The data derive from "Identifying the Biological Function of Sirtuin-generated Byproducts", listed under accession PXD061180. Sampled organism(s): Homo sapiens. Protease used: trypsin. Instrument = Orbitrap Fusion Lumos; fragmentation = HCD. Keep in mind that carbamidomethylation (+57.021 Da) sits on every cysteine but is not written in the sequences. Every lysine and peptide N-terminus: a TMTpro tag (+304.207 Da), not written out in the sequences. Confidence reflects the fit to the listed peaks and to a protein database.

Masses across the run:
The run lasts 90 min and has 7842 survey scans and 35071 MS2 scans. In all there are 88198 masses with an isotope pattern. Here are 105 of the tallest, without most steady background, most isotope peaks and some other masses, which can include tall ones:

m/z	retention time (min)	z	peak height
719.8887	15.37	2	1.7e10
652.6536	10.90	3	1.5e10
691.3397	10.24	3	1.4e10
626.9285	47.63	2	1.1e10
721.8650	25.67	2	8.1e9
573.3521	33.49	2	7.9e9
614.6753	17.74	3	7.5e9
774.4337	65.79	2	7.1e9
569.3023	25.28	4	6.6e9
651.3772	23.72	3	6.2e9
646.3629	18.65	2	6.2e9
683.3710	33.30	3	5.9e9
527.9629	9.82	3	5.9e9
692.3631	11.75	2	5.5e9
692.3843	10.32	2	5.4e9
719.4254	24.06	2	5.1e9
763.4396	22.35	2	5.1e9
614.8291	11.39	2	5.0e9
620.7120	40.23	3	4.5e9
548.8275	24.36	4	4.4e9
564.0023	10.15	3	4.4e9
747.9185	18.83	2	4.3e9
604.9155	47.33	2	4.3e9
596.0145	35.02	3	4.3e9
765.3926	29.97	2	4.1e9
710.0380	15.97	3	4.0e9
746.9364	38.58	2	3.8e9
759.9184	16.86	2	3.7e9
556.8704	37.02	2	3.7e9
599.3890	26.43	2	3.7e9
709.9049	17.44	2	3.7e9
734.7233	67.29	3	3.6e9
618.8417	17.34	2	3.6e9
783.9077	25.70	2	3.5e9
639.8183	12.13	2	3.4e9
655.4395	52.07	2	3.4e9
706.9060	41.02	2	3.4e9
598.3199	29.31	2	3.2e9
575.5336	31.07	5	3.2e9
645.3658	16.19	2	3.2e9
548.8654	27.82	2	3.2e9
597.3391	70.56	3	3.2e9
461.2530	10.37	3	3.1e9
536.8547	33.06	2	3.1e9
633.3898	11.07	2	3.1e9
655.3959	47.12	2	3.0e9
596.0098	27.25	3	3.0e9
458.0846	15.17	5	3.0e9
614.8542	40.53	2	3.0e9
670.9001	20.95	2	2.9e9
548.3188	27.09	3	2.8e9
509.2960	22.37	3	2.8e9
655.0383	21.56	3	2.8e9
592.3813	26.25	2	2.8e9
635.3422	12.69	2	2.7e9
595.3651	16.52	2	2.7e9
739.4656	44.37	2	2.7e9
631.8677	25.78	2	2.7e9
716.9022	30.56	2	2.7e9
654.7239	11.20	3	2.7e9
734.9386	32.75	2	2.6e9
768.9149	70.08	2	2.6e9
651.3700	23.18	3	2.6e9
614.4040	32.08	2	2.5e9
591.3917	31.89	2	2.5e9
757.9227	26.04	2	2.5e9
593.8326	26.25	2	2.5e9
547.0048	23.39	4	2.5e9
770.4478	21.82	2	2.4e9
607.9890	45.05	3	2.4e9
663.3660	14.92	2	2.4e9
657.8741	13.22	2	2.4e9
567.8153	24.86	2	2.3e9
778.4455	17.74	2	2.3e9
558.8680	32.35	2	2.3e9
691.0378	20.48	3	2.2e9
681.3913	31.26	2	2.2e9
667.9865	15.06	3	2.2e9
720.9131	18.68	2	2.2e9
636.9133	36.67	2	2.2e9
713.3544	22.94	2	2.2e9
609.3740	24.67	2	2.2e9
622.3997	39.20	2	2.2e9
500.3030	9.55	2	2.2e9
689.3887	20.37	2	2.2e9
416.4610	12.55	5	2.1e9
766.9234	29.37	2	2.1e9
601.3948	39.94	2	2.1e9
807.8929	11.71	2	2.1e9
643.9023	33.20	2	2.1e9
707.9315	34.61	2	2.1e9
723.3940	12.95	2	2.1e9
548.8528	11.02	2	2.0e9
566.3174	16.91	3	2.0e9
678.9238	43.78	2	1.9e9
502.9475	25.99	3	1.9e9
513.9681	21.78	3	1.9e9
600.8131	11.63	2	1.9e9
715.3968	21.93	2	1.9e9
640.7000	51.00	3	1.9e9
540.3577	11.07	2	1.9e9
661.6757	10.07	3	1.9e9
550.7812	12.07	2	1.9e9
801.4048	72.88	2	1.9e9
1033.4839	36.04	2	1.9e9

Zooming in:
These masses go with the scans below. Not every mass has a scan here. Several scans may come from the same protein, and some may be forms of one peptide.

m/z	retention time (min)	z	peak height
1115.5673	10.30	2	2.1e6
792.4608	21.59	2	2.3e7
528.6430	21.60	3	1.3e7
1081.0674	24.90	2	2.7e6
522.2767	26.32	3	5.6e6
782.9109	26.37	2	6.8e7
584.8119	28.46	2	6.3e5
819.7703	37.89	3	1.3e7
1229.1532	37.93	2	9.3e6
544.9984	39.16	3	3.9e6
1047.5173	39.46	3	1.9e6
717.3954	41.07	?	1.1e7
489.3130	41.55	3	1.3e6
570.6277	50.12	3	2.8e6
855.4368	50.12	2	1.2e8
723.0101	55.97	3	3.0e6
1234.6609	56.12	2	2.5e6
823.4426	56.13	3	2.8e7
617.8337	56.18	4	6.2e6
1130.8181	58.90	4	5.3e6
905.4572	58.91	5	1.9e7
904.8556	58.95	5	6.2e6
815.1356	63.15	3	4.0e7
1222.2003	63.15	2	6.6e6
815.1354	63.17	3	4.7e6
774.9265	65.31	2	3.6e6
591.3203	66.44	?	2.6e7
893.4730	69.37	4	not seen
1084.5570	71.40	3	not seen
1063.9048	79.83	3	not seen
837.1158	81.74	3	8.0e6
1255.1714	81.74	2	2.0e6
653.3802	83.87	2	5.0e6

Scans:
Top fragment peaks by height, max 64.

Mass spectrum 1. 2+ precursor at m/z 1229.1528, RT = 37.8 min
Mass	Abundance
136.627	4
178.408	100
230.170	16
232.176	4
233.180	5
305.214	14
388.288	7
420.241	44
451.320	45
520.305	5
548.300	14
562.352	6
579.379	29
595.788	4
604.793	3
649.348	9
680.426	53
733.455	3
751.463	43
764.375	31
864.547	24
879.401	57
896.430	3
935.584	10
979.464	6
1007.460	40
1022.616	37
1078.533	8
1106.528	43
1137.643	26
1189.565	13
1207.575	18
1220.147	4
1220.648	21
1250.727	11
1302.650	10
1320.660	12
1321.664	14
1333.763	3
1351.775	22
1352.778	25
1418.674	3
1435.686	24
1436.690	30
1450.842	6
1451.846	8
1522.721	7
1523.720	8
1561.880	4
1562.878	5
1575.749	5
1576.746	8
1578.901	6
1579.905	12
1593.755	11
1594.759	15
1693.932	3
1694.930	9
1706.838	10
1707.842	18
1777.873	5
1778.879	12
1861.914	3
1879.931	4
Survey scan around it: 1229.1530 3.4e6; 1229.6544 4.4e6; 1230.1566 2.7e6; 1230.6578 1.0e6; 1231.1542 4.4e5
Fragment ions:
- y(1) +K, 451.32
- y(2) +Q, 579.38
- y(3) +T, 680.43
- y(4) +A, 751.46
- y(5) +L, 864.55
- y(6) +A, 935.58
- y(7) +S, 1022.62
- y(8) +D, 1137.64
- y(9) +I, 1250.73
- y(10) +T, 1351.78
- y(11) +V, 1450.84
- y(12) +Q, 1578.90
- y(13) +D, 1693.93
- b(1) +D, 420.24
- b(2) +Q, 548.30
- b(3) +T, 649.35
- b(4) +D, 764.38
- b(5) +D, 879.40
- b(6) +Q, 1007.46
- b(7) +V, 1106.53
- b(8) +T, 1207.58
- b(9) +I, 1320.66
- b(10) +D, 1435.69
- b(11) +S, 1522.72
- b(12) +A, 1593.76
- b(13) +L, 1706.84
- b(14) +A, 1777.87
- y(2)-NH3, 562.35
- y(4)-H2O, 733.46
- y(10)-H2O, 1333.76
- y(12)-NH3, 1561.88
- b(8)-H2O, 1189.57
- b(9)-H2O, 1302.65
- b(12)-H2O, 1575.75
- b(15)-NH3, 1861.91
- a(2), 520.31
- a(6), 979.46
- a(7), 1078.53
- parent-H2O 2+, 1220.15
- parent-NH3 2+, 1220.65
- cleaved tag, 305.21
- b(9) isotope, 1321.66
- y(10) isotope, 1352.78
- b(10) isotope, 1436.69
- y(11) isotope, 1451.85
- b(11) isotope, 1523.72
- y(12)-NH3 isotope, 1562.88
- b(12)-H2O isotope, 1576.75
- b(12) isotope, 1594.76
- b(13) isotope, 1707.84
Likeliest peptide: DQTDDQVTIDSALATQK, firm, 99%
Source protein: Isocitrate dehydrogenase [NADP], mitochondrial (IDH2, P48735)

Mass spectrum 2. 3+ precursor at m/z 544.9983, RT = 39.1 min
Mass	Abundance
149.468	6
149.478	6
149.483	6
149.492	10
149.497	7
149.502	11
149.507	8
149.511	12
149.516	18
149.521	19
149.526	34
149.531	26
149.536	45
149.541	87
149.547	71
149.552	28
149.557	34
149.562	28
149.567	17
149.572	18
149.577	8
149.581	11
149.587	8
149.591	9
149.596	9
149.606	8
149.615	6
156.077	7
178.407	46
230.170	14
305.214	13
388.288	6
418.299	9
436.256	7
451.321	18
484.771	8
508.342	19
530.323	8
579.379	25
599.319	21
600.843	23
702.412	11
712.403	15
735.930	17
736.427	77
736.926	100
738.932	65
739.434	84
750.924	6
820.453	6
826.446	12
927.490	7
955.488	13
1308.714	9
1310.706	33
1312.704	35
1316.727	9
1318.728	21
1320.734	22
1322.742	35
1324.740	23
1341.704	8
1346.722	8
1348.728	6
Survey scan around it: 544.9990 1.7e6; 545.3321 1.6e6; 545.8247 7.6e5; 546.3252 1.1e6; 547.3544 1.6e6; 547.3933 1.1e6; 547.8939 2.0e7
Fragment ions: no assignments
Likeliest peptide: no confident match

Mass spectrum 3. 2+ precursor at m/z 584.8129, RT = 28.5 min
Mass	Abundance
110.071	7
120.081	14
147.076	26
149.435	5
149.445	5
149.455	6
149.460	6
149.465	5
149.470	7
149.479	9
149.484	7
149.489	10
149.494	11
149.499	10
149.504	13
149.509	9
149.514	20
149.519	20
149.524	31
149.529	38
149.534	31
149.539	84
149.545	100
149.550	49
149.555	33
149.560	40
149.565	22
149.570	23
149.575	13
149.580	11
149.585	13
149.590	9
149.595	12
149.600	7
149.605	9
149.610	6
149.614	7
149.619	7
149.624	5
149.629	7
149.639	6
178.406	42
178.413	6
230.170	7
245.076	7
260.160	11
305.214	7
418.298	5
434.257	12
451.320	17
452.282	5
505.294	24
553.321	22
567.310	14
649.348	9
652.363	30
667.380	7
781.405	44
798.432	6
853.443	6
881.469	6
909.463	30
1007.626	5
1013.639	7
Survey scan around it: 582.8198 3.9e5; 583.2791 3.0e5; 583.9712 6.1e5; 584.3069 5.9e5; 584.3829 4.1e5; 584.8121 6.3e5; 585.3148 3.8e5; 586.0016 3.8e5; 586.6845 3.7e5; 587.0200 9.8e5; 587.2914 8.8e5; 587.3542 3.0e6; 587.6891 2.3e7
Fragment ions:
- y(1) +Q, 147.08
- y(2) +L, 260.16
- b(1) +E, 434.26
- b(2) +A, 505.29
- b(3) +F, 652.36
- b(4) +E, 781.41
- b(5) +Q, 909.46
- a(5), 881.47
- imm(F), 120.08
- cleaved tag, 305.21
Likeliest peptide: EAFEQLQ, firm, 98%
Source protein: Outer kinetochore KNL1 complex subunit ZWINT (ZWINT, O95229)

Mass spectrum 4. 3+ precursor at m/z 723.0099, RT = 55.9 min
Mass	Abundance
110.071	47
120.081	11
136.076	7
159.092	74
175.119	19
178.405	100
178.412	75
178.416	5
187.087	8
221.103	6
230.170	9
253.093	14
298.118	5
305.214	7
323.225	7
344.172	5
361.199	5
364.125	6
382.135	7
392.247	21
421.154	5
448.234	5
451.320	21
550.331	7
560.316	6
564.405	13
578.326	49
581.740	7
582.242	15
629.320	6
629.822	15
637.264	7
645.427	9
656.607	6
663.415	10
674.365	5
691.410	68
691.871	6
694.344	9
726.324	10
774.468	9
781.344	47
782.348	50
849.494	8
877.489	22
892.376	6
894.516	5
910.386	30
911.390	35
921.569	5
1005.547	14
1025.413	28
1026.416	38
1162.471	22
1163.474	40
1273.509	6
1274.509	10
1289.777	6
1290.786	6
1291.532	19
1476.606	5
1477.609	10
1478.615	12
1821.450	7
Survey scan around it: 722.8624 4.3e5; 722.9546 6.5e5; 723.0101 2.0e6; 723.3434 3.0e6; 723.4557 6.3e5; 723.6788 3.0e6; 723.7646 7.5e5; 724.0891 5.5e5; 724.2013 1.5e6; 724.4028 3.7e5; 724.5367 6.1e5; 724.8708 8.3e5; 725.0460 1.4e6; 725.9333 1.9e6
Fragment ions:
- y(1) +R, 175.12
- y(2) +W, 361.20
- y(5) +PCY, 781.34
- y(6) +E, 910.39
- y(7) +D, 1025.41
- y(8) +H, 1162.47
- y(8) 2+, 581.74
- y(10) +WQ, 1476.61
- b(1) +S, 392.25
- b(2) +W, 578.33
- b(3) +L, 691.41
- b(4) +W, 877.49
- b(5) +Q, 1005.55
- b(7) 2+ +HD, 629.32
- y(2)-NH3, 344.17
- y(6)-H2O, 892.38
- y(9)-NH3, 1273.51
- b(2)-H2O, 560.32
- a(2), 550.33
- a(3), 663.42
- a(4), 849.49
- internal-HD, 253.09
- internal-HDE-H2O, 364.13
- internal-HDE, 382.14
- internal-PCY, 421.15
- imm(H), 110.07
- imm(Y), 136.08
- imm(W), 159.09
- cleaved tag, 305.21
- y(6) isotope, 911.39
Likeliest peptide: SWLWQHDEPCYWR, firm, 99%
Source protein: Small ribosomal subunit protein mS34 (MRPS34, P82930)

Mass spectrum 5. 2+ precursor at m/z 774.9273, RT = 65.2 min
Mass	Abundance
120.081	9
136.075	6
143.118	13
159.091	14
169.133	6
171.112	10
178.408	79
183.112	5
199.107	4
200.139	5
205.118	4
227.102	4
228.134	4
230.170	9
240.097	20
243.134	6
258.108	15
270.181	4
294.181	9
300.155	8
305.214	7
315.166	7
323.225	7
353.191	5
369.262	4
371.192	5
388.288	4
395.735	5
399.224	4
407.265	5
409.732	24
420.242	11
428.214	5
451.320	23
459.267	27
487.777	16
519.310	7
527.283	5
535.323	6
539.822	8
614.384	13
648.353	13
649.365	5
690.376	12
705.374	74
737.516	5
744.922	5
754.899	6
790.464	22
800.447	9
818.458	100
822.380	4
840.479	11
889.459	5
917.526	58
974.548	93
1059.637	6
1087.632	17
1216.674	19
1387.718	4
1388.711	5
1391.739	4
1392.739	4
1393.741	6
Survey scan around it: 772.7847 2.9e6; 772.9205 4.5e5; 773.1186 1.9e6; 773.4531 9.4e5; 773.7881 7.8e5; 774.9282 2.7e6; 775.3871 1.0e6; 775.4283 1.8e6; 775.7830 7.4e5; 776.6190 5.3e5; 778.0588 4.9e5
Fragment ions:
- y(2) +VS, 205.12
- b(1) +D, 420.24
- b(2) +V, 519.31
- b(3) +E, 648.35
- b(4) +G, 705.37
- b(5) +I, 818.46
- b(6) +V, 917.53
- b(7) +G, 974.55
- b(8) +L, 1087.63
- b(9) +E, 1216.67
- y(3)-H2O, 315.17
- b(5)-H2O, 800.45
- a(5), 790.46
- a(8), 1059.64
- internal-GI-CO, 143.12
- internal-GI, 171.11
- internal-QV-CO, 200.14
- internal-QV, 228.13
- internal-EQ-H2O, 240.10
- internal-LE, 243.13
- internal-EQ, 258.11
- internal-GIV, 270.18
- internal-EGI, 300.16
- internal-LEQ, 371.19
- internal-VEGI, 399.22
- internal-GLEQ, 428.21
- cleaved tag, 305.21
Likeliest peptide: DVEGIVGLEQVS, firm, 99%
Source protein: Myosin-14 (MYH14, Q7Z406)

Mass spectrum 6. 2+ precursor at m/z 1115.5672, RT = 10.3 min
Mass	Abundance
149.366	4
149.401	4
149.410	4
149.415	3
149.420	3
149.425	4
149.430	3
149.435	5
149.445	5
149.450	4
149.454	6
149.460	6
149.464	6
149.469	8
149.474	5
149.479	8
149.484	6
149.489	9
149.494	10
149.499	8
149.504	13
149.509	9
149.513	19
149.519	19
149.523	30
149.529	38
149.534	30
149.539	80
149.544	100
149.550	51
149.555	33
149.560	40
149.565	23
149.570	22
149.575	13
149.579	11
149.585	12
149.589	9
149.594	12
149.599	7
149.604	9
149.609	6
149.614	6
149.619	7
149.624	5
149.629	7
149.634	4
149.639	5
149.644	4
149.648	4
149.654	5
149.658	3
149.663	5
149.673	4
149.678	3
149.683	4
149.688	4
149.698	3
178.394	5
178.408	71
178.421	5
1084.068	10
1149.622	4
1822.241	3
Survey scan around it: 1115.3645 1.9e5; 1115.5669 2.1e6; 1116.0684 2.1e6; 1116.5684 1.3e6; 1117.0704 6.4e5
Fragment ions: no assignments
Likeliest peptide: NTDQATM[Oxidation]PDNTAAQK, tentative, 60%
Source protein: Myosin-14 (MYH14, Q7Z406), if the peptide is right

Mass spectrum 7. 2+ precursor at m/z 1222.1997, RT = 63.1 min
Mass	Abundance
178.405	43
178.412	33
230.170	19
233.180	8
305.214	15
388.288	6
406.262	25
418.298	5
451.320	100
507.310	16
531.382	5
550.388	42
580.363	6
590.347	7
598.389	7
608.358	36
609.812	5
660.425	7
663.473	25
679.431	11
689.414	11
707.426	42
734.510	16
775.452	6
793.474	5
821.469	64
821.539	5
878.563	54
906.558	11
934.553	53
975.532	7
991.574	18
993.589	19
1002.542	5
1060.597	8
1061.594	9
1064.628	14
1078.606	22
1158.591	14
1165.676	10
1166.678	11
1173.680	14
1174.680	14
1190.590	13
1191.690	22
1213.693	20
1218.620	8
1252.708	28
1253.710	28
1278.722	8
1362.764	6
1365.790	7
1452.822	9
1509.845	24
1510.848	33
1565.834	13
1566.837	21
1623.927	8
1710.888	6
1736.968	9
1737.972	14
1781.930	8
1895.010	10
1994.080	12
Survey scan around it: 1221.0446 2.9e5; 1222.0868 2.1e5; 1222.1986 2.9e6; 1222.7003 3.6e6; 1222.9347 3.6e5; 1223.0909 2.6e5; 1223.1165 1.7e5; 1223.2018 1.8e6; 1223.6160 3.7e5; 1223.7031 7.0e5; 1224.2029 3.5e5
Fragment ions:
- y(1) +K, 451.32
- y(2) +V, 550.39
- y(3) +L, 663.47
- y(4) +A, 734.51
- y(5) +S, 821.54
- y(6) +G, 878.56
- y(7) +D, 993.59
- y(8) +A, 1064.63
- y(9) +T, 1165.68
- y(10) +S, 1252.71
- y(11) +I, 1365.79
- y(12) +S, 1452.82
- y(13) +G, 1509.85
- y(15) +NI, 1736.97
- b(1) +T, 406.26
- b(2) +T, 507.31
- b(3) +T, 608.36
- b(4) +V, 707.43
- b(5) +N, 821.47
- b(6) +I, 934.55
- b(7) +G, 991.57
- b(8) +S, 1078.61
- b(9) +I, 1191.69
- b(10) +S, 1278.72
- b(13) +TAD, 1565.83
- b(3)-H2O, 590.35
- b(4)-H2O, 689.41
- b(8)-H2O, 1060.60
- b(9)-H2O, 1173.68
- a(3), 580.36
- a(4), 679.43
- a(5), 793.47
- a(6), 906.56
- parent-NH3 2+, 1213.69
- cleaved tag, 305.21
- b(8)-H2O isotope, 1061.59
- y(9) isotope, 1166.68
- b(9)-H2O isotope, 1174.68
- y(10) isotope, 1253.71
- y(13) isotope, 1510.85
- b(13) isotope, 1566.84
- y(15) isotope, 1737.97
Likeliest peptide: TTTVNIGSISTADGSALVK, firm, 99%
Source protein: Exosome complex component RRP43 (EXOSC8, Q96B26)

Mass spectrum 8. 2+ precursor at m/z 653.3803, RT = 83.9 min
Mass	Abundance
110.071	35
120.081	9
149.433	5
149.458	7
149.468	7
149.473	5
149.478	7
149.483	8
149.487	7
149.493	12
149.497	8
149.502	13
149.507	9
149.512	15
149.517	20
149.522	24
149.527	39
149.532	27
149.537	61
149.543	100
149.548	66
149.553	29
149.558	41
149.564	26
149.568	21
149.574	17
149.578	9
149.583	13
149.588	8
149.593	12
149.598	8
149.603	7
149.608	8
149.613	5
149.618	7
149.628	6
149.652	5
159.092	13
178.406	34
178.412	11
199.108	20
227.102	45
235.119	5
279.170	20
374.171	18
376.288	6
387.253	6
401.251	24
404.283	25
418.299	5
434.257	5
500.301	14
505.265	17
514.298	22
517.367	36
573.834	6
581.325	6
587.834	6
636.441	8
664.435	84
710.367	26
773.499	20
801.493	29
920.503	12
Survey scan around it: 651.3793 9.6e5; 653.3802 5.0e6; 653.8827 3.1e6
Fragment ions:
- y(2) +FL, 279.17
- y(4) +PE, 505.27
- b(1) +V, 404.28
- b(2) +I, 517.37
- b(3) +F, 664.44
- b(4) +H, 801.49
- b(4) 2+, 401.25
- b(6) 2+ +PE, 514.30
- b(7) 2+ +F, 587.83
- a(1), 376.29
- a(3), 636.44
- a(4), 773.50
- internal-PEF, 374.17
- imm(H), 110.07
- imm(F), 120.08
Likeliest peptide: VIFHPEFL, good, 95%
Source protein: Glycogen [starch] synthase, muscle (GYS1, P13807)

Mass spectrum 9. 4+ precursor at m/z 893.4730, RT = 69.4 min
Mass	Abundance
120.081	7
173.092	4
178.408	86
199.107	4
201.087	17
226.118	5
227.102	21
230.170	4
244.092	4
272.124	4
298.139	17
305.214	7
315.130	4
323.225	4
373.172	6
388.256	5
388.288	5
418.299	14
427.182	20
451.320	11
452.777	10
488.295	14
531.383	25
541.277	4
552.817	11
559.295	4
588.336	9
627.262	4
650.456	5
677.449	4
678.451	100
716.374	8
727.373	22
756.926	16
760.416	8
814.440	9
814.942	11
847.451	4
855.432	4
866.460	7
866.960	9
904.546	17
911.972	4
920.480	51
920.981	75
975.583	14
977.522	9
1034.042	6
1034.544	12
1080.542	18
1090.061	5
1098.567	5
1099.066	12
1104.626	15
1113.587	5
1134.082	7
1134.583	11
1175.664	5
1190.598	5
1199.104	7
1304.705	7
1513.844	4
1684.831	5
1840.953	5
Fragment ions:
- y(3) +PQE, 373.17
- y(6) +PTR, 727.37
- y(7) +Q, 855.43
- y(9) +PQ, 1080.54
- y(10) 2+ +K, 756.93
- y(11) 2+ +D, 814.44
- y(13) 2+ +PD, 920.48
- y(15) 2+ +NL, 1034.04
- y(16) 2+ +E, 1098.57
- y(17) 2+ +A, 1134.08
- b(1) +L, 418.30
- b(2) +L, 531.38
- b(3) +F, 678.45
- b(5) +PE, 904.55
- b(6) +A, 975.58
- b(7) +E, 1104.63
- b(8) +A, 1175.66
- b(9) +E, 1304.71
- y(13)-NH3 2+, 911.97
- y(16)-NH3 2+, 1090.06
- a(3), 650.46
- internal-EA-CO, 173.09
- internal-PT, 199.11
- internal-EA, 201.09
- internal-PQ, 226.12
- internal-PE, 227.10
- internal-EN, 244.09
- internal-AEA, 272.12
- internal-PEA, 298.14
- internal-AEN, 315.13
- internal-PEAE, 427.18
- internal-PEAEAE, 627.26
- internal-PDDK, 760.42
- imm(F), 120.08
- cleaved tag, 305.21
- y(11) 2+ isotope, 814.94
- y(13) 2+ isotope, 920.98
- y(15) 2+ isotope, 1034.54
- y(16) 2+ isotope, 1099.07
- y(17) 2+ isotope, 1134.58
Likeliest peptide: LLFPEAEAEAENLPDDKPQQPTRPQE, firm, 99%
Source protein: Outer kinetochore KNL1 complex subunit ZWINT (ZWINT, O95229)

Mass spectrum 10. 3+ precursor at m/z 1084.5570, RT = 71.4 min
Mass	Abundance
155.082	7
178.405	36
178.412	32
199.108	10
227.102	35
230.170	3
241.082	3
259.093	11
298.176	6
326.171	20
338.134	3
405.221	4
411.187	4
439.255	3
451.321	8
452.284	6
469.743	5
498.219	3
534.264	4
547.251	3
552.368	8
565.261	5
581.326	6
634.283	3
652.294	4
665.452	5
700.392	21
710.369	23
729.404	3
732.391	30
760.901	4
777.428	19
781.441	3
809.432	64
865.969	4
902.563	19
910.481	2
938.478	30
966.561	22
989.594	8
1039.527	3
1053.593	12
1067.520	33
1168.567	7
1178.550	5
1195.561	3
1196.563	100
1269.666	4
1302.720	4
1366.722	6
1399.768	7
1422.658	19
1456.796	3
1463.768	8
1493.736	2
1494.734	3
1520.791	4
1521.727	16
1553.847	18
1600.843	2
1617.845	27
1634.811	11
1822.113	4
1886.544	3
Fragment ions:
- y(1) +K, 451.32
- y(2) +T, 552.37
- y(3) +L, 665.45
- y(6) +PGM[Oxidation], 966.56
- y(7) +S, 1053.59
- y(9) +SE, 1269.67
- y(10) +P, 1366.72
- y(11) +P, 1463.77
- y(11) 2+, 732.39
- y(12) +G, 1520.79
- y(12) 2+, 760.90
- y(13) +P, 1617.85
- y(14) 2+ +I, 865.97
- b(1) +F, 452.28
- b(2) +E, 581.33
- b(3) +E, 710.37
- b(4) +V, 809.43
- b(5) +E, 938.48
- b(6) +E, 1067.52
- b(7) +E, 1196.56
- b(9) +PE, 1422.66
- b(10) +V, 1521.73
- b(11) +I, 1634.81
- y(6)-CH4SO, 902.56
- y(7)-CH4SO, 989.59
- y(10)-CH4SO, 1302.72
- y(11)-CH4SO, 1399.77
- y(11)-CH4SO 2+, 700.39
- y(12)-CH4SO, 1456.80
- y(13)-CH4SO, 1553.85
- b(7)-H2O, 1178.55
- a(4), 781.44
- a(5), 910.48
- a(6), 1039.53
- a(7), 1168.57
- a(10), 1493.74
- internal-PG, 155.08
- internal-EP-CO, 199.11
- internal-EP, 227.10
- internal-EE-H2O, 241.08
- internal-EE, 259.09
- internal-PEV, 326.17
- internal-PPSE, 411.19
- internal-PEVI, 439.26
- internal-PPSES, 498.22
- internal-PGPPSE, 565.26
- a(10) isotope, 1494.73
Likeliest peptide: FEEVEEEPEVIPGPPSESPGM[Oxidation]LTK, firm, 99%
Source protein: U4/U6 small nuclear ribonucleoprotein Prp3 (PRPF3, O43395)

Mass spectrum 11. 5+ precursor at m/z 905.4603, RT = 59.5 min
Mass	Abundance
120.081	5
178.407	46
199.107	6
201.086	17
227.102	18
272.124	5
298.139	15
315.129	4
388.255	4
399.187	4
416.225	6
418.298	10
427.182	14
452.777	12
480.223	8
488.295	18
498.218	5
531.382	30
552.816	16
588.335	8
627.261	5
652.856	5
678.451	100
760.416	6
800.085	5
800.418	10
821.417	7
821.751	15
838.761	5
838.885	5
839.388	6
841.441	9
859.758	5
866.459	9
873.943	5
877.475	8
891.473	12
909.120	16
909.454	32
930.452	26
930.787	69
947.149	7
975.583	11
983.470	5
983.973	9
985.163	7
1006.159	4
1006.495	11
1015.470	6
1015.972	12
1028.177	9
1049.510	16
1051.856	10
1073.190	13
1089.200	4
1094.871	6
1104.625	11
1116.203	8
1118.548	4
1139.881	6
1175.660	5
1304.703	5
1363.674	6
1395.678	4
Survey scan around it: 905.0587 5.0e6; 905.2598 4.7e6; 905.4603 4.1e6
Fragment ions:
- y(4), 480.22
- y(15) 2+, 838.89
- y(18) 2+ +PQQ, 1015.47
- y(19) 3+ +K, 821.42
- y(20) 3+ +D, 859.76
- y(22) 3+ +PD, 930.45
- y(24) 3+ +NL, 1006.16
- b(1) +L, 418.30
- b(2) +L, 531.38
- b(3) +F, 678.45
- b(6) +PEA, 975.58
- b(7) +E, 1104.63
- b(8) +A, 1175.66
- b(9) +E, 1304.70
- y(4)-CH4SO, 416.23
- y(18)-CH4SO 2+, 983.47
- internal-AEA, 272.12
- internal-PEA, 298.14
- internal-AEN, 315.13
- internal-PEAE, 427.18
- internal-PEAEA, 498.22
- internal-PEAEAE, 627.26
- internal-PDDK, 760.42
- imm(F), 120.08
- y(19) 3+ isotope, 821.75
- y(15) 2+ isotope, 839.39
- y(22) 3+ isotope, 930.79
- y(18)-CH4SO 2+ isotope, 983.97
- y(24) 3+ isotope, 1006.50
- y(18) 2+ isotope, 1015.97
Likeliest peptide: LLFPEAEAEAENLPDDKPQQPTRPQEQSTGDTM[Oxidation]GR picked at isotope +3, good, 90%
Source protein: Outer kinetochore KNL1 complex subunit ZWINT (ZWINT, O95229)

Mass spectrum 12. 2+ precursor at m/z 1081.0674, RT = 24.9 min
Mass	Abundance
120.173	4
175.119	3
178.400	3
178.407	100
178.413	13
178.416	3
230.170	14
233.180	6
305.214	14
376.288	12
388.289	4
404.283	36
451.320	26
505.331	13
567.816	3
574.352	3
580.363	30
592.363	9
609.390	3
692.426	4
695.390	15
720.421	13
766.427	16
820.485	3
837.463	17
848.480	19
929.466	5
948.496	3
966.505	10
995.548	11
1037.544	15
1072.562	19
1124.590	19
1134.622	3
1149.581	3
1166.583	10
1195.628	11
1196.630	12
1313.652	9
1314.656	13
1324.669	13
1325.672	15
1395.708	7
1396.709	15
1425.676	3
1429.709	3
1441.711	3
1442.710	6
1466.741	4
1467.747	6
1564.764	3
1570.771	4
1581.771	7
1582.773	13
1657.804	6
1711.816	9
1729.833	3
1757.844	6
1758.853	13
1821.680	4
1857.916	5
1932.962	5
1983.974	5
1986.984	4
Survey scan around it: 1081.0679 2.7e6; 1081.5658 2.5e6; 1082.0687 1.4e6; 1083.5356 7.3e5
Fragment ions:
- y(1) +K, 451.32
- y(2) +E, 580.36
- y(3) +D, 695.39
- y(4) +A, 766.43
- y(5) +A, 837.46
- y(6) +E, 966.51
- y(7) +A, 1037.54
- y(8) +E, 1166.58
- y(9) +F, 1313.65
- y(10) +Q, 1441.71
- y(13) +TSQ, 1757.84
- b(1) +V, 404.28
- b(2) +T, 505.33
- b(3) +S, 592.36
- b(4) +Q, 720.42
- b(5) +Q, 848.48
- b(6) +F, 995.55
- b(7) +E, 1124.59
- b(8) +A, 1195.63
- b(9) +E, 1324.67
- b(10) +A, 1395.71
- b(11) +A, 1466.74
- b(12) +D, 1581.77
- y(6)-H2O, 948.50
- b(3)-H2O, 574.35
- a(1), 376.29
- a(4), 692.43
- a(5), 820.49
- parent-NH3 2+, 1072.56
- cleaved tag, 305.21
- b(8) isotope, 1196.63
- y(9) isotope, 1314.66
- b(9) isotope, 1325.67
- b(11) isotope, 1467.75
- b(12) isotope, 1582.77
Likeliest peptide: VTSQQFEAEAADEK, firm, 99%
Source protein: Tetratricopeptide repeat protein 33 (TTC33, Q6PID6)

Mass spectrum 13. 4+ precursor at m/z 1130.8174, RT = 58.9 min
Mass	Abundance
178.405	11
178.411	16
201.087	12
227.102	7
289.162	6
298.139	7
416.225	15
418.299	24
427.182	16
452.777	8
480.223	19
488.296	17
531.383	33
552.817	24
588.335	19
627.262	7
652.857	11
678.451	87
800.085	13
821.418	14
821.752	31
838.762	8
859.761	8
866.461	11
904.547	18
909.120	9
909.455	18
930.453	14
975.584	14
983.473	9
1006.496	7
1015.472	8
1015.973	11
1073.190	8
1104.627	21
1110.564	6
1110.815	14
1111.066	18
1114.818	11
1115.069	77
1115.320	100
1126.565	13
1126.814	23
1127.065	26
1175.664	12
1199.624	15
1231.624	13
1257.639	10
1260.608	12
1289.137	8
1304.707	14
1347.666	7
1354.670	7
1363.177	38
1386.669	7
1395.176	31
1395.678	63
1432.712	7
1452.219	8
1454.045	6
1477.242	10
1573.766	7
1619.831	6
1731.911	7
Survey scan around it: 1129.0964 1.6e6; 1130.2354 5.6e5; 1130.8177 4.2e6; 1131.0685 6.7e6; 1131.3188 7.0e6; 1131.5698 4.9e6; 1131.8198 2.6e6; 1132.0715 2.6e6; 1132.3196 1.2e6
Compared with scan 9, this peptide measures about 949.38 Da heavier. The peaks in common include that scan's b(1), b(2), b(3), b(5), b(6), b(7), b(8) and b(9). Moved by the same mass, divided by the ion's charge: that scan's y(10) 2+ to 1231.62 (y(19) 2+ here), y(11) 2+ to 1289.14 (y(20) 2+ here), y(13) 2+ to 1395.18 (y(22) 2+ here).
Fragment ions:
- y(4), 480.22
- y(18) 2+, 1015.47
- y(19) 2+ +K, 1231.62
- y(19) 3+, 821.42
- y(20) 2+ +D, 1289.14
- y(20) 3+, 859.76
- y(22) 2+ +PD, 1395.18
- y(22) 3+, 930.45
- b(1) +L, 418.30
- b(2) +L, 531.38
- b(3) +F, 678.45
- b(5) +PE, 904.55
- b(6) +A, 975.58
- b(7) +E, 1104.63
- b(8) +A, 1175.66
- b(9) +E, 1304.71
- b(13), 1731.91
- y(4)-CH4SO, 416.23
- y(18)-CH4SO 2+, 983.47
- y(19)-CH4SO 2+, 1199.62
- y(22)-CH4SO 2+, 1363.18
- y(22)-NH3 2+, 1386.67
- parent-CH4SO 4+, 1114.82
- parent-NH3 4+, 1126.57
- internal-PEA, 298.14
- internal-PEAE, 427.18
- internal-PEAEAE, 627.26
- y(19) 3+ isotope, 821.75
- y(18) 2+ isotope, 1015.97
- parent-NH3 4+ isotope, 1126.81
- parent-NH3 4+ 2nd isotope, 1127.07
- y(22) 2+ isotope, 1395.68
Likeliest peptide: LLFPEAEAEAENLPDDKPQQPTRPQEQSTGDTM[Oxidation]GR, good, 90%
Source protein: Outer kinetochore KNL1 complex subunit ZWINT (ZWINT, O95229)

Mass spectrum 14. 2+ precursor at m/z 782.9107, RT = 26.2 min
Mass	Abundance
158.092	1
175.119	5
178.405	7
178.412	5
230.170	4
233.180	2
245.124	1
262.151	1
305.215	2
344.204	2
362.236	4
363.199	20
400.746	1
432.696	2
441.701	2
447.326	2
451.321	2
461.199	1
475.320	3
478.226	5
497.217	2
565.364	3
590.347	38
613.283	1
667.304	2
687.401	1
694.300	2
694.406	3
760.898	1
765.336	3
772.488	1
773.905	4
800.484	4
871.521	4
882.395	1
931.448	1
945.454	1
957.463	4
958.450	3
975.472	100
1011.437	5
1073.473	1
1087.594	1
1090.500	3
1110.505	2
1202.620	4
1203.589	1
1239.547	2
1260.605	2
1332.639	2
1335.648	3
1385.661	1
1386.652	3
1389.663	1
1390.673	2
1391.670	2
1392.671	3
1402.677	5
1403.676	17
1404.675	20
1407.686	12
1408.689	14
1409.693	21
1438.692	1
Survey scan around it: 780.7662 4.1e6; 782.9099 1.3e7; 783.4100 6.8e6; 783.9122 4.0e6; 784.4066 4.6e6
Fragment ions:
- y(1) +R, 175.12
- y(2) +S, 262.15
- y(3) +T, 363.20
- y(4) +D, 478.23
- y(6) +SE, 694.30
- y(7) +A, 765.34
- y(9) +PL, 975.47
- y(10) +D, 1090.50
- y(11) +L, 1203.59
- b(1) +G, 362.24
- b(2) +L, 475.32
- b(3) +D, 590.35
- b(4) +P, 687.40
- b(5) +L, 800.48
- b(6) +A, 871.52
- b(8) +SE, 1087.59
- b(9) +D, 1202.62
- y(1)-NH3, 158.09
- y(2)-NH3, 245.12
- y(4)-NH3, 461.20
- y(9)-H2O, 957.46
- y(9)-NH3, 958.45
- y(10)-NH3, 1073.47
- a(2), 447.33
- a(5), 772.49
- parent-H2O 2+, 773.91
- internal-PLASED, 613.28
- cleaved tag, 305.22
Likeliest peptide: GLDPLASEDTSR, firm, 99%
Source protein: Outer kinetochore KNL1 complex subunit ZWINT (ZWINT, O95229)

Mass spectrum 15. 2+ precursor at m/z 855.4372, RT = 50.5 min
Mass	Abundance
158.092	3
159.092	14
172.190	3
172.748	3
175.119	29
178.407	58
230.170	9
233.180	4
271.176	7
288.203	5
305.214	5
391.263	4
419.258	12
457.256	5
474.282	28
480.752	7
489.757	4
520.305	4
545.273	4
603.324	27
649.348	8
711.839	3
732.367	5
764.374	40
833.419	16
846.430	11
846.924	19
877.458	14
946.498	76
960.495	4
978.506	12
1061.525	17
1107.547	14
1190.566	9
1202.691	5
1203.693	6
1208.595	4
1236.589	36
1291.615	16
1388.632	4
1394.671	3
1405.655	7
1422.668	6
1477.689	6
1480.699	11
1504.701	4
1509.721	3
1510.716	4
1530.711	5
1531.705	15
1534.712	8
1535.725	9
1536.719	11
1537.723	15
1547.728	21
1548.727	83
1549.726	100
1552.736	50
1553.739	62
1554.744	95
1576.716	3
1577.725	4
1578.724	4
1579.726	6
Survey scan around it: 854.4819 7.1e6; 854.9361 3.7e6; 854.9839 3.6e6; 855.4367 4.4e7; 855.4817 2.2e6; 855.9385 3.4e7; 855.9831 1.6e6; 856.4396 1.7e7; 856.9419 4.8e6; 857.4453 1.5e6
Fragment ions:
- y(1) +R, 175.12
- y(2) +L, 288.20
- y(3) +W, 474.28
- y(4) +E, 603.32
- y(5) +E, 732.37
- y(6) +T, 833.42
- y(7) +L, 946.50
- y(8) +D, 1061.53
- y(9) +E, 1190.57
- y(10) +T, 1291.62
- b(1) +N, 419.26
- b(2) +T, 520.31
- b(3) +E, 649.35
- b(4) +D, 764.37
- b(5) +L, 877.46
- b(6) +T, 978.51
- b(7) +E, 1107.55
- b(8) +E, 1236.59
- b(9) +W, 1422.67
- y(1)-NH3, 158.09
- y(2)-NH3, 271.18
- y(3)-NH3, 457.26
- b(6)-H2O, 960.50
- b(9)-NH3, 1405.66
- a(1), 391.26
- a(8), 1208.60
- a(9), 1394.67
- parent-H2O 2+, 846.43
- parent-NH3 2+, 846.92
- imm(W), 159.09
- cleaved tag, 305.21
Likeliest peptide: NTEDLTEEWLR, firm, 99%
Source protein: Glia maturation factor beta (GMFB, P60983)

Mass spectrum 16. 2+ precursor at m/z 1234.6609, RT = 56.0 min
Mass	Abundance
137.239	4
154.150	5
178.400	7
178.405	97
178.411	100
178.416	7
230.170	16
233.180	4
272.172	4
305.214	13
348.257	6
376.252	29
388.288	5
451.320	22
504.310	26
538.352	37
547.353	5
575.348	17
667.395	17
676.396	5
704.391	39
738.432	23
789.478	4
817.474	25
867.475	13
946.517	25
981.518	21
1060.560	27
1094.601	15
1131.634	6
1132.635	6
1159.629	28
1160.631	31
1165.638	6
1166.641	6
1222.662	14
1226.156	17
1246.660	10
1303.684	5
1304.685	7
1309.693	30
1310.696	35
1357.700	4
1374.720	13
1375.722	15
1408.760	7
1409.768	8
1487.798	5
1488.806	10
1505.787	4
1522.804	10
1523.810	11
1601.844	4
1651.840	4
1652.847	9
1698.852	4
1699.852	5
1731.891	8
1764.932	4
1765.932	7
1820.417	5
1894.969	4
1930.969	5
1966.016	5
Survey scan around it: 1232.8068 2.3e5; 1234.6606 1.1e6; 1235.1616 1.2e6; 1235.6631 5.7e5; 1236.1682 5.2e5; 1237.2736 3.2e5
Fragment ions:
- y(1) +K, 451.32
- y(2) +S, 538.35
- y(3) +E, 667.40
- y(4) +A, 738.43
- y(5) +E, 867.48
- y(6) +N, 981.52
- y(7) +L, 1094.60
- y(8) +A, 1165.64
- y(9) +G, 1222.66
- y(10) +S, 1309.69
- y(11) +V, 1408.76
- y(12) +N, 1522.80
- y(13) +E, 1651.84
- y(14) +L, 1764.93
- b(1) +A, 376.25
- b(2) +Q, 504.31
- b(3) +A, 575.35
- b(4) +E, 704.39
- b(5) +L, 817.47
- b(6) +E, 946.52
- b(7) +N, 1060.56
- b(8) +V, 1159.63
- b(9) +S, 1246.66
- b(10) +G, 1303.68
- b(11) +A, 1374.72
- b(12) +L, 1487.80
- b(13) +N, 1601.84
- b(16) +EAE, 1930.97
- y(12)-NH3, 1505.79
- b(11)-NH3, 1357.70
- a(1), 348.26
- a(3), 547.35
- a(4), 676.40
- a(5), 789.48
- a(8), 1131.63
- parent-NH3 2+, 1226.16
- cleaved tag, 305.21
- a(8) isotope, 1132.64
- b(8) isotope, 1160.63
- y(8) isotope, 1166.64
- b(10) isotope, 1304.69
- y(10) isotope, 1310.70
- b(11) isotope, 1375.72
- y(11) isotope, 1409.77
- y(12) isotope, 1523.81
- y(14) isotope, 1765.93
Likeliest peptide: AQAELENVSGALNEAESK, firm, 99%
Source protein: Myosin-14 (MYH14, Q7Z406)

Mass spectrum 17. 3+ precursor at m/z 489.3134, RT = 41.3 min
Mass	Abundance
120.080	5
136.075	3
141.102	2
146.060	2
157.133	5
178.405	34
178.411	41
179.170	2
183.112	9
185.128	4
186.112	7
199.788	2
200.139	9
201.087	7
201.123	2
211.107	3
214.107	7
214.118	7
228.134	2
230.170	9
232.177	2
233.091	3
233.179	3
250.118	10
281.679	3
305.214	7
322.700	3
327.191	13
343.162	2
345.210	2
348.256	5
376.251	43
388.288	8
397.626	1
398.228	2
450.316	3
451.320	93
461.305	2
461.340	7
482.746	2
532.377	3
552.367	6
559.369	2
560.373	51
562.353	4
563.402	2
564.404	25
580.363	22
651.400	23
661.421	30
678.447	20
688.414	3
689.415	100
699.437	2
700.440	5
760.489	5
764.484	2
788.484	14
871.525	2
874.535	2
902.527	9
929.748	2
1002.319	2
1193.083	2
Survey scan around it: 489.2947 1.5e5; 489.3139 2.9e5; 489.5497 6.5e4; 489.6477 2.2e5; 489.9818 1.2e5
Fragment ions:
- y(1) +K, 451.32
- y(2) +L, 564.40
- y(3) +N, 678.45
- b(1) +A, 376.25
- b(3) +LA, 560.37
- b(4) +E, 689.42
- b(5) +V, 788.48
- b(6) +N, 902.53
- y(3)-NH3, 661.42
- y(4)-NH3, 760.49
- a(1), 348.26
- a(2), 461.34
- a(3), 532.38
- a(6), 874.54
- internal-LA-CO, 157.13
- internal-LA, 185.13
- internal-NL-CO, 200.14
- internal-AE, 201.09
- internal-VN, 214.12
- internal-NL, 228.13
- internal-EVN, 343.16
- cleaved tag, 305.21
Likeliest peptide: ALAEVNLK, firm, 99%
Source protein: Exosome complex component RRP43 (EXOSC8, Q96B26)

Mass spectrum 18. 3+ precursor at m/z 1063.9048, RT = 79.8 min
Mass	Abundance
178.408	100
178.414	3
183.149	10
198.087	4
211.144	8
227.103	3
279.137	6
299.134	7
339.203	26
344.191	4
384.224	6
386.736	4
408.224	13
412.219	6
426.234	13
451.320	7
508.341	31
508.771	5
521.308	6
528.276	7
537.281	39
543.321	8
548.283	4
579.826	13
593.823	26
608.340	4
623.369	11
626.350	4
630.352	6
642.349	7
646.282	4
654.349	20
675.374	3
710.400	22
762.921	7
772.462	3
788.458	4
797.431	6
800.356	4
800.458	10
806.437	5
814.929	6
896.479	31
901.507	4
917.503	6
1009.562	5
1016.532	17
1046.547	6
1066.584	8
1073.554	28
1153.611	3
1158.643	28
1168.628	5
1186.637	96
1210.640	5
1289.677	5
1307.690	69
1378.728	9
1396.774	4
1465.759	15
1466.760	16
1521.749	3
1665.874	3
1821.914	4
Fragment ions:
- y(1) +K, 451.32
- y(2) +G, 508.34
- y(3) +D, 623.37
- y(4) +S, 710.40
- y(5) +W, 896.48
- y(6) +I, 1009.56
- y(7) +G, 1066.58
- y(8) +S, 1153.61
- y(9) +G, 1210.64
- y(10) +P, 1307.69
- y(10) 2+, 654.35
- y(11) +A, 1378.73
- y(12) +S, 1465.76
- y(14) +SI, 1665.87
- b(2) +TH, 543.32
- b(3) +S, 630.35
- b(4) 2+ +G, 344.19
- b(5) +L, 800.46
- b(6) +T, 901.51
- b(7) +D, 1016.53
- b(7) 2+, 508.77
- b(8) +G, 1073.55
- b(8) 2+, 537.28
- b(9) +I, 1186.64
- b(9) 2+, 593.82
- b(10) 2+ +P, 642.35
- b(11) +L, 1396.77
- b(12) 2+ +Q, 762.92
- b(13) 2+ +S, 806.44
- y(10)-H2O, 1289.68
- b(8)-H2O 2+, 528.28
- b(9)-H2O, 1168.63
- b(13)-H2O 2+, 797.43
- a(5), 772.46
- a(9), 1158.64
- internal-IP-CO, 183.15
- internal-IP, 211.14
- internal-PGSG, 299.13
- internal-PLQ, 339.20
- internal-PGSGI, 412.22
- internal-PLQS, 426.23
- internal-PLQSIS, 626.35
- y(12) isotope, 1466.76
Likeliest peptide: THSGLTDGIPLQSISAPGSGIWSDGK, firm, 99%
Source protein: CCR4-NOT transcription complex subunit 1 (CNOT1, A5YKK6)

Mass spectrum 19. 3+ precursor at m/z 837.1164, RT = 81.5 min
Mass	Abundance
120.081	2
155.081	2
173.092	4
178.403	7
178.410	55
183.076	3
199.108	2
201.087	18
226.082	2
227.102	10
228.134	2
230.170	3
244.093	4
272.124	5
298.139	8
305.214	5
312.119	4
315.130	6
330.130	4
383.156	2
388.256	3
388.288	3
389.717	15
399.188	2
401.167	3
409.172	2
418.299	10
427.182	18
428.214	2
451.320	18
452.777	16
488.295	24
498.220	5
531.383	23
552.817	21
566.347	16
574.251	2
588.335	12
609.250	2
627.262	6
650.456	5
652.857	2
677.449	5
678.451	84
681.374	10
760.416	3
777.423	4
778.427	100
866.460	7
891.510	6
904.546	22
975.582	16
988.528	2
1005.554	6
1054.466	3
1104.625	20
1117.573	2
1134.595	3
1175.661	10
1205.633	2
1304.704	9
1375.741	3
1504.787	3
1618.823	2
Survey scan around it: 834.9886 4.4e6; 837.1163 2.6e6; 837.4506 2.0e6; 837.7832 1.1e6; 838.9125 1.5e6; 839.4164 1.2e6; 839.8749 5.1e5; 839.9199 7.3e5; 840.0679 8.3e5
Relative to scan 9, the neutral mass is about 1061.54 Da lighter. Recurring here: scan 9's b(1), b(2), b(3), b(5), b(6), b(7), b(8) and b(9). Moved by the same mass, divided by the ion's charge: scan 9's y(13) 2+ to 389.72 (y(4) 2+ here).
Fragment ions:
- y(1) +K, 451.32
- y(2) +D, 566.35
- y(3) +D, 681.37
- y(4) +P, 778.43
- y(4) 2+, 389.72
- y(5) +L, 891.51
- y(6) +N, 1005.55
- y(7) +E, 1134.60
- y(8) +A, 1205.63
- b(1) +L, 418.30
- b(2) +L, 531.38
- b(3) +F, 678.45
- b(5) +PE, 904.55
- b(6) +A, 975.58
- b(7) +E, 1104.63
- b(8) +A, 1175.66
- b(9) +E, 1304.70
- b(10) +A, 1375.74
- b(11) +E, 1504.79
- b(12) +N, 1618.82
- y(4)-H2O, 760.42
- y(6)-NH3, 988.53
- y(7)-NH3, 1117.57
- a(3), 650.46
- internal-EA-CO, 173.09
- internal-EA-H2O, 183.08
- internal-PE-CO, 199.11
- internal-EA, 201.09
- internal-EN-H2O, 226.08
- internal-PE, 227.10
- internal-NL, 228.13
- internal-EN, 244.09
- internal-AEA, 272.12
- internal-PEA, 298.14
- internal-EAE-H2O, 312.12
- internal-AEN, 315.13
- internal-EAE, 330.13
- internal-EAEA, 401.17
- internal-PEAE, 427.18
- internal-AENL, 428.21
- internal-PEAEA, 498.22
- internal-PEAEAE, 627.26
- imm(F), 120.08
- cleaved tag, 305.21
Likeliest peptide: LLFPEAEAEAENLPDDK, firm, 99%
Source protein: Outer kinetochore KNL1 complex subunit ZWINT (ZWINT, O95229)

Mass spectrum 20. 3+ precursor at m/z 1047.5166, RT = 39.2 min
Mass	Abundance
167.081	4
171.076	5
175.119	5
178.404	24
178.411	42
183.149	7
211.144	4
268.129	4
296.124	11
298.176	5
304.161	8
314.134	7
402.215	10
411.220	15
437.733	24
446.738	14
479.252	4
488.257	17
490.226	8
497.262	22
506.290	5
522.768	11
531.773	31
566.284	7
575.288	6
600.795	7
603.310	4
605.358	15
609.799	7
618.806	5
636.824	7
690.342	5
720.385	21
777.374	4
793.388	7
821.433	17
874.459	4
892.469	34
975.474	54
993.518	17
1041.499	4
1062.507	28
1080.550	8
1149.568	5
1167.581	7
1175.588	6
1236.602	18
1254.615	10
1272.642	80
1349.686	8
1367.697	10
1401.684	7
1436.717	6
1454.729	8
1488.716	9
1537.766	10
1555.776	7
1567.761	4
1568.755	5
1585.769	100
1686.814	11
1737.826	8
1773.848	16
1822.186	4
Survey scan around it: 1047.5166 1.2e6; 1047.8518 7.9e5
Fragment ions:
- y(1) +R, 175.12
- y(2) +E, 304.16
- y(4) +GE, 490.23
- y(5) +L, 603.31
- y(6) +S, 690.34
- y(7) +S, 777.37
- y(9) +PT, 975.47
- y(10) +S, 1062.51
- y(11) +L, 1175.59
- y(12) +P, 1272.64
- y(12) 2+, 636.82
- y(13) +E, 1401.68
- y(14) +S, 1488.72
- y(15) +P, 1585.77
- y(15) 2+, 793.39
- y(16) +T, 1686.81
- y(17) +S, 1773.85
- b(2) +NS, 506.29
- b(3) +V, 605.36
- b(4) +D, 720.39
- b(5) +T, 821.43
- b(6) +A, 892.47
- b(7) +T, 993.52
- b(8) +S, 1080.55
- b(9) +S, 1167.58
- b(10) +S, 1254.62
- b(11) +L, 1367.70
- b(12) +S, 1454.73
- b(13) +T, 1555.78
- y(15)-H2O, 1567.76
- y(15)-NH3, 1568.76
- b(6)-H2O, 874.46
- b(9)-H2O, 1149.57
- b(10)-H2O, 1236.60
- b(11)-H2O, 1349.69
- b(12)-H2O, 1436.72
- b(13)-H2O, 1537.77
- internal-PL-CO, 183.15
- internal-PL, 211.14
- internal-PSE-H2O, 296.12
- internal-PLS, 298.18
- internal-PSE, 314.13
Likeliest peptide: NSVDTATSSSLSTPSEPLSPTSSLGEER, firm, 99%
Source protein: Glycogen [starch] synthase, muscle (GYS1, P13807)

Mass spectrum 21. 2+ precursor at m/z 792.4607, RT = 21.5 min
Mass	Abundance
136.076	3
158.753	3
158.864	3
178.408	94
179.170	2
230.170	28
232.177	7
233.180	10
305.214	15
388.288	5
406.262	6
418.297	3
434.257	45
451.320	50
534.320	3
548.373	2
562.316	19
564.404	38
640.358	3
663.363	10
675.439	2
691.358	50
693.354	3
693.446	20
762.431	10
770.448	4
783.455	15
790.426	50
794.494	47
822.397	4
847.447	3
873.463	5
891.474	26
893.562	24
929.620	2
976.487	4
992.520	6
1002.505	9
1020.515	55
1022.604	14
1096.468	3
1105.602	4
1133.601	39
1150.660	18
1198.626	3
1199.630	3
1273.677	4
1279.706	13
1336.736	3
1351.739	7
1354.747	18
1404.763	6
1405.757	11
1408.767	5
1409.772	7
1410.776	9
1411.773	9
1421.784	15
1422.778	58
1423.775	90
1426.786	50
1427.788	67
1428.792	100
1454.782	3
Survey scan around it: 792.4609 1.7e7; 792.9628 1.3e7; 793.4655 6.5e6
Fragment ions:
- y(1) +K, 451.32
- y(2) +L, 564.40
- y(3) +E, 693.45
- y(4) +T, 794.49
- y(5) +V, 893.56
- y(6) +E, 1022.60
- y(7) +Q, 1150.66
- b(1) +E, 434.26
- b(2) +Q, 562.32
- b(3) +E, 691.36
- b(4) +V, 790.43
- b(5) +T, 891.47
- b(6) +E, 1020.52
- b(7) +L, 1133.60
- y(3)-H2O, 675.44
- b(5)-H2O, 873.46
- b(6)-H2O, 1002.51
- a(1), 406.26
- a(2), 534.32
- a(3), 663.36
- a(4), 762.43
- a(6), 992.52
- a(7), 1105.60
- parent-H2O 2+, 783.46
- cleaved tag, 305.21
Likeliest peptide: EQEVTELK, firm, 99%
Source protein: Myosin-14 (MYH14, Q7Z406)

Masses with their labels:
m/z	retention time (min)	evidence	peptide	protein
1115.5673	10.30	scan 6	NTDQATM[Oxidation]PDNTAAQK (uncertain)	MYH14, if the peptide is right
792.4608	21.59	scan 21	EQEVTELK	MYH14
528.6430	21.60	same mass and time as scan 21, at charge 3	EQEVTELK	MYH14
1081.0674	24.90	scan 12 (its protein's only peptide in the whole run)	VTSQQFEAEAADEK	TTC33 (rests on one peptide)
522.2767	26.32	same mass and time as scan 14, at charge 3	GLDPLASEDTSR	ZWINT
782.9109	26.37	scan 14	GLDPLASEDTSR	ZWINT
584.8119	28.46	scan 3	EAFEQLQ	ZWINT
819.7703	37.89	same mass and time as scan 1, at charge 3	DQTDDQVTIDSALATQK	IDH2
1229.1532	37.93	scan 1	DQTDDQVTIDSALATQK	IDH2
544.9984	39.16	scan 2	unknown	-
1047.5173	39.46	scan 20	NSVDTATSSSLSTPSEPLSPTSSLGEER	GYS1
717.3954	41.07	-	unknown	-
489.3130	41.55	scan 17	ALAEVNLK	EXOSC8
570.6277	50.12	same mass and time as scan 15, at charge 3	NTEDLTEEWLR	GMFB
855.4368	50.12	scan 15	NTEDLTEEWLR	GMFB
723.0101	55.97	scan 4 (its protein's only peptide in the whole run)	SWLWQHDEPCYWR	MRPS34 (rests on one peptide)
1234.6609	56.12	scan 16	AQAELENVSGALNEAESK	MYH14
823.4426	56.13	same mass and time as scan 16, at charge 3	AQAELENVSGALNEAESK	MYH14
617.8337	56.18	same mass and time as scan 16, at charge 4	AQAELENVSGALNEAESK	MYH14
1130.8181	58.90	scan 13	LLFPEAEAEAENLPDDKPQQPTRPQEQSTGDTM[Oxidation]GR	ZWINT
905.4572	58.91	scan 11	LLFPEAEAEAENLPDDKPQQPTRPQEQSTGDTM[Oxidation]GR picked at isotope +3	ZWINT
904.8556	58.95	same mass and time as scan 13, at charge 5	LLFPEAEAEAENLPDDKPQQPTRPQEQSTGDTM[Oxidation]GR	ZWINT
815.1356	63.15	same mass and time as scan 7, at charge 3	TTTVNIGSISTADGSALVK	EXOSC8
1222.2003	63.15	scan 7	TTTVNIGSISTADGSALVK	EXOSC8
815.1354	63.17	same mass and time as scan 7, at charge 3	TTTVNIGSISTADGSALVK	EXOSC8
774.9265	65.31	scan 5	DVEGIVGLEQVS	MYH14
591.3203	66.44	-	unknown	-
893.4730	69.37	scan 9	LLFPEAEAEAENLPDDKPQQPTRPQE	ZWINT
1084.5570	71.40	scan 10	FEEVEEEPEVIPGPPSESPGM[Oxidation]LTK	PRPF3
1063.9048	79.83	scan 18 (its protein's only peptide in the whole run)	THSGLTDGIPLQSISAPGSGIWSDGK	CNOT1 (rests on one peptide)
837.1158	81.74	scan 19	LLFPEAEAEAENLPDDK	ZWINT
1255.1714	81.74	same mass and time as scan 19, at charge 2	LLFPEAEAEAENLPDDK	ZWINT
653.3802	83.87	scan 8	VIFHPEFL	GYS1

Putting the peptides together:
- Scans 3, 9, 11, 13, 14 and 19: 5 peptides of Outer kinetochore KNL1 complex subunit ZWINT (ZWINT, O95229). These scans cover residues 75-86, 133-139 and 223-257 of its 277 residues.
- Scans 5, 16 and 21: 3 peptides of Myosin-14 (MYH14, Q7Z406). These scans cover residues 640-651, 1190-1197 and 1302-1319 of its 1995 residues. Scan 6 may belong here too.
- Scans 7 and 17: 2 peptides of Exosome complex component RRP43 (EXOSC8, Q96B26). These scans cover residues 34-52 and 175-182 of its 276 residues.
- Scans 8 and 20: 2 peptides of Glycogen [starch] synthase, muscle (GYS1, P13807). These scans cover residues 475-482 and 709-736 of its 737 residues.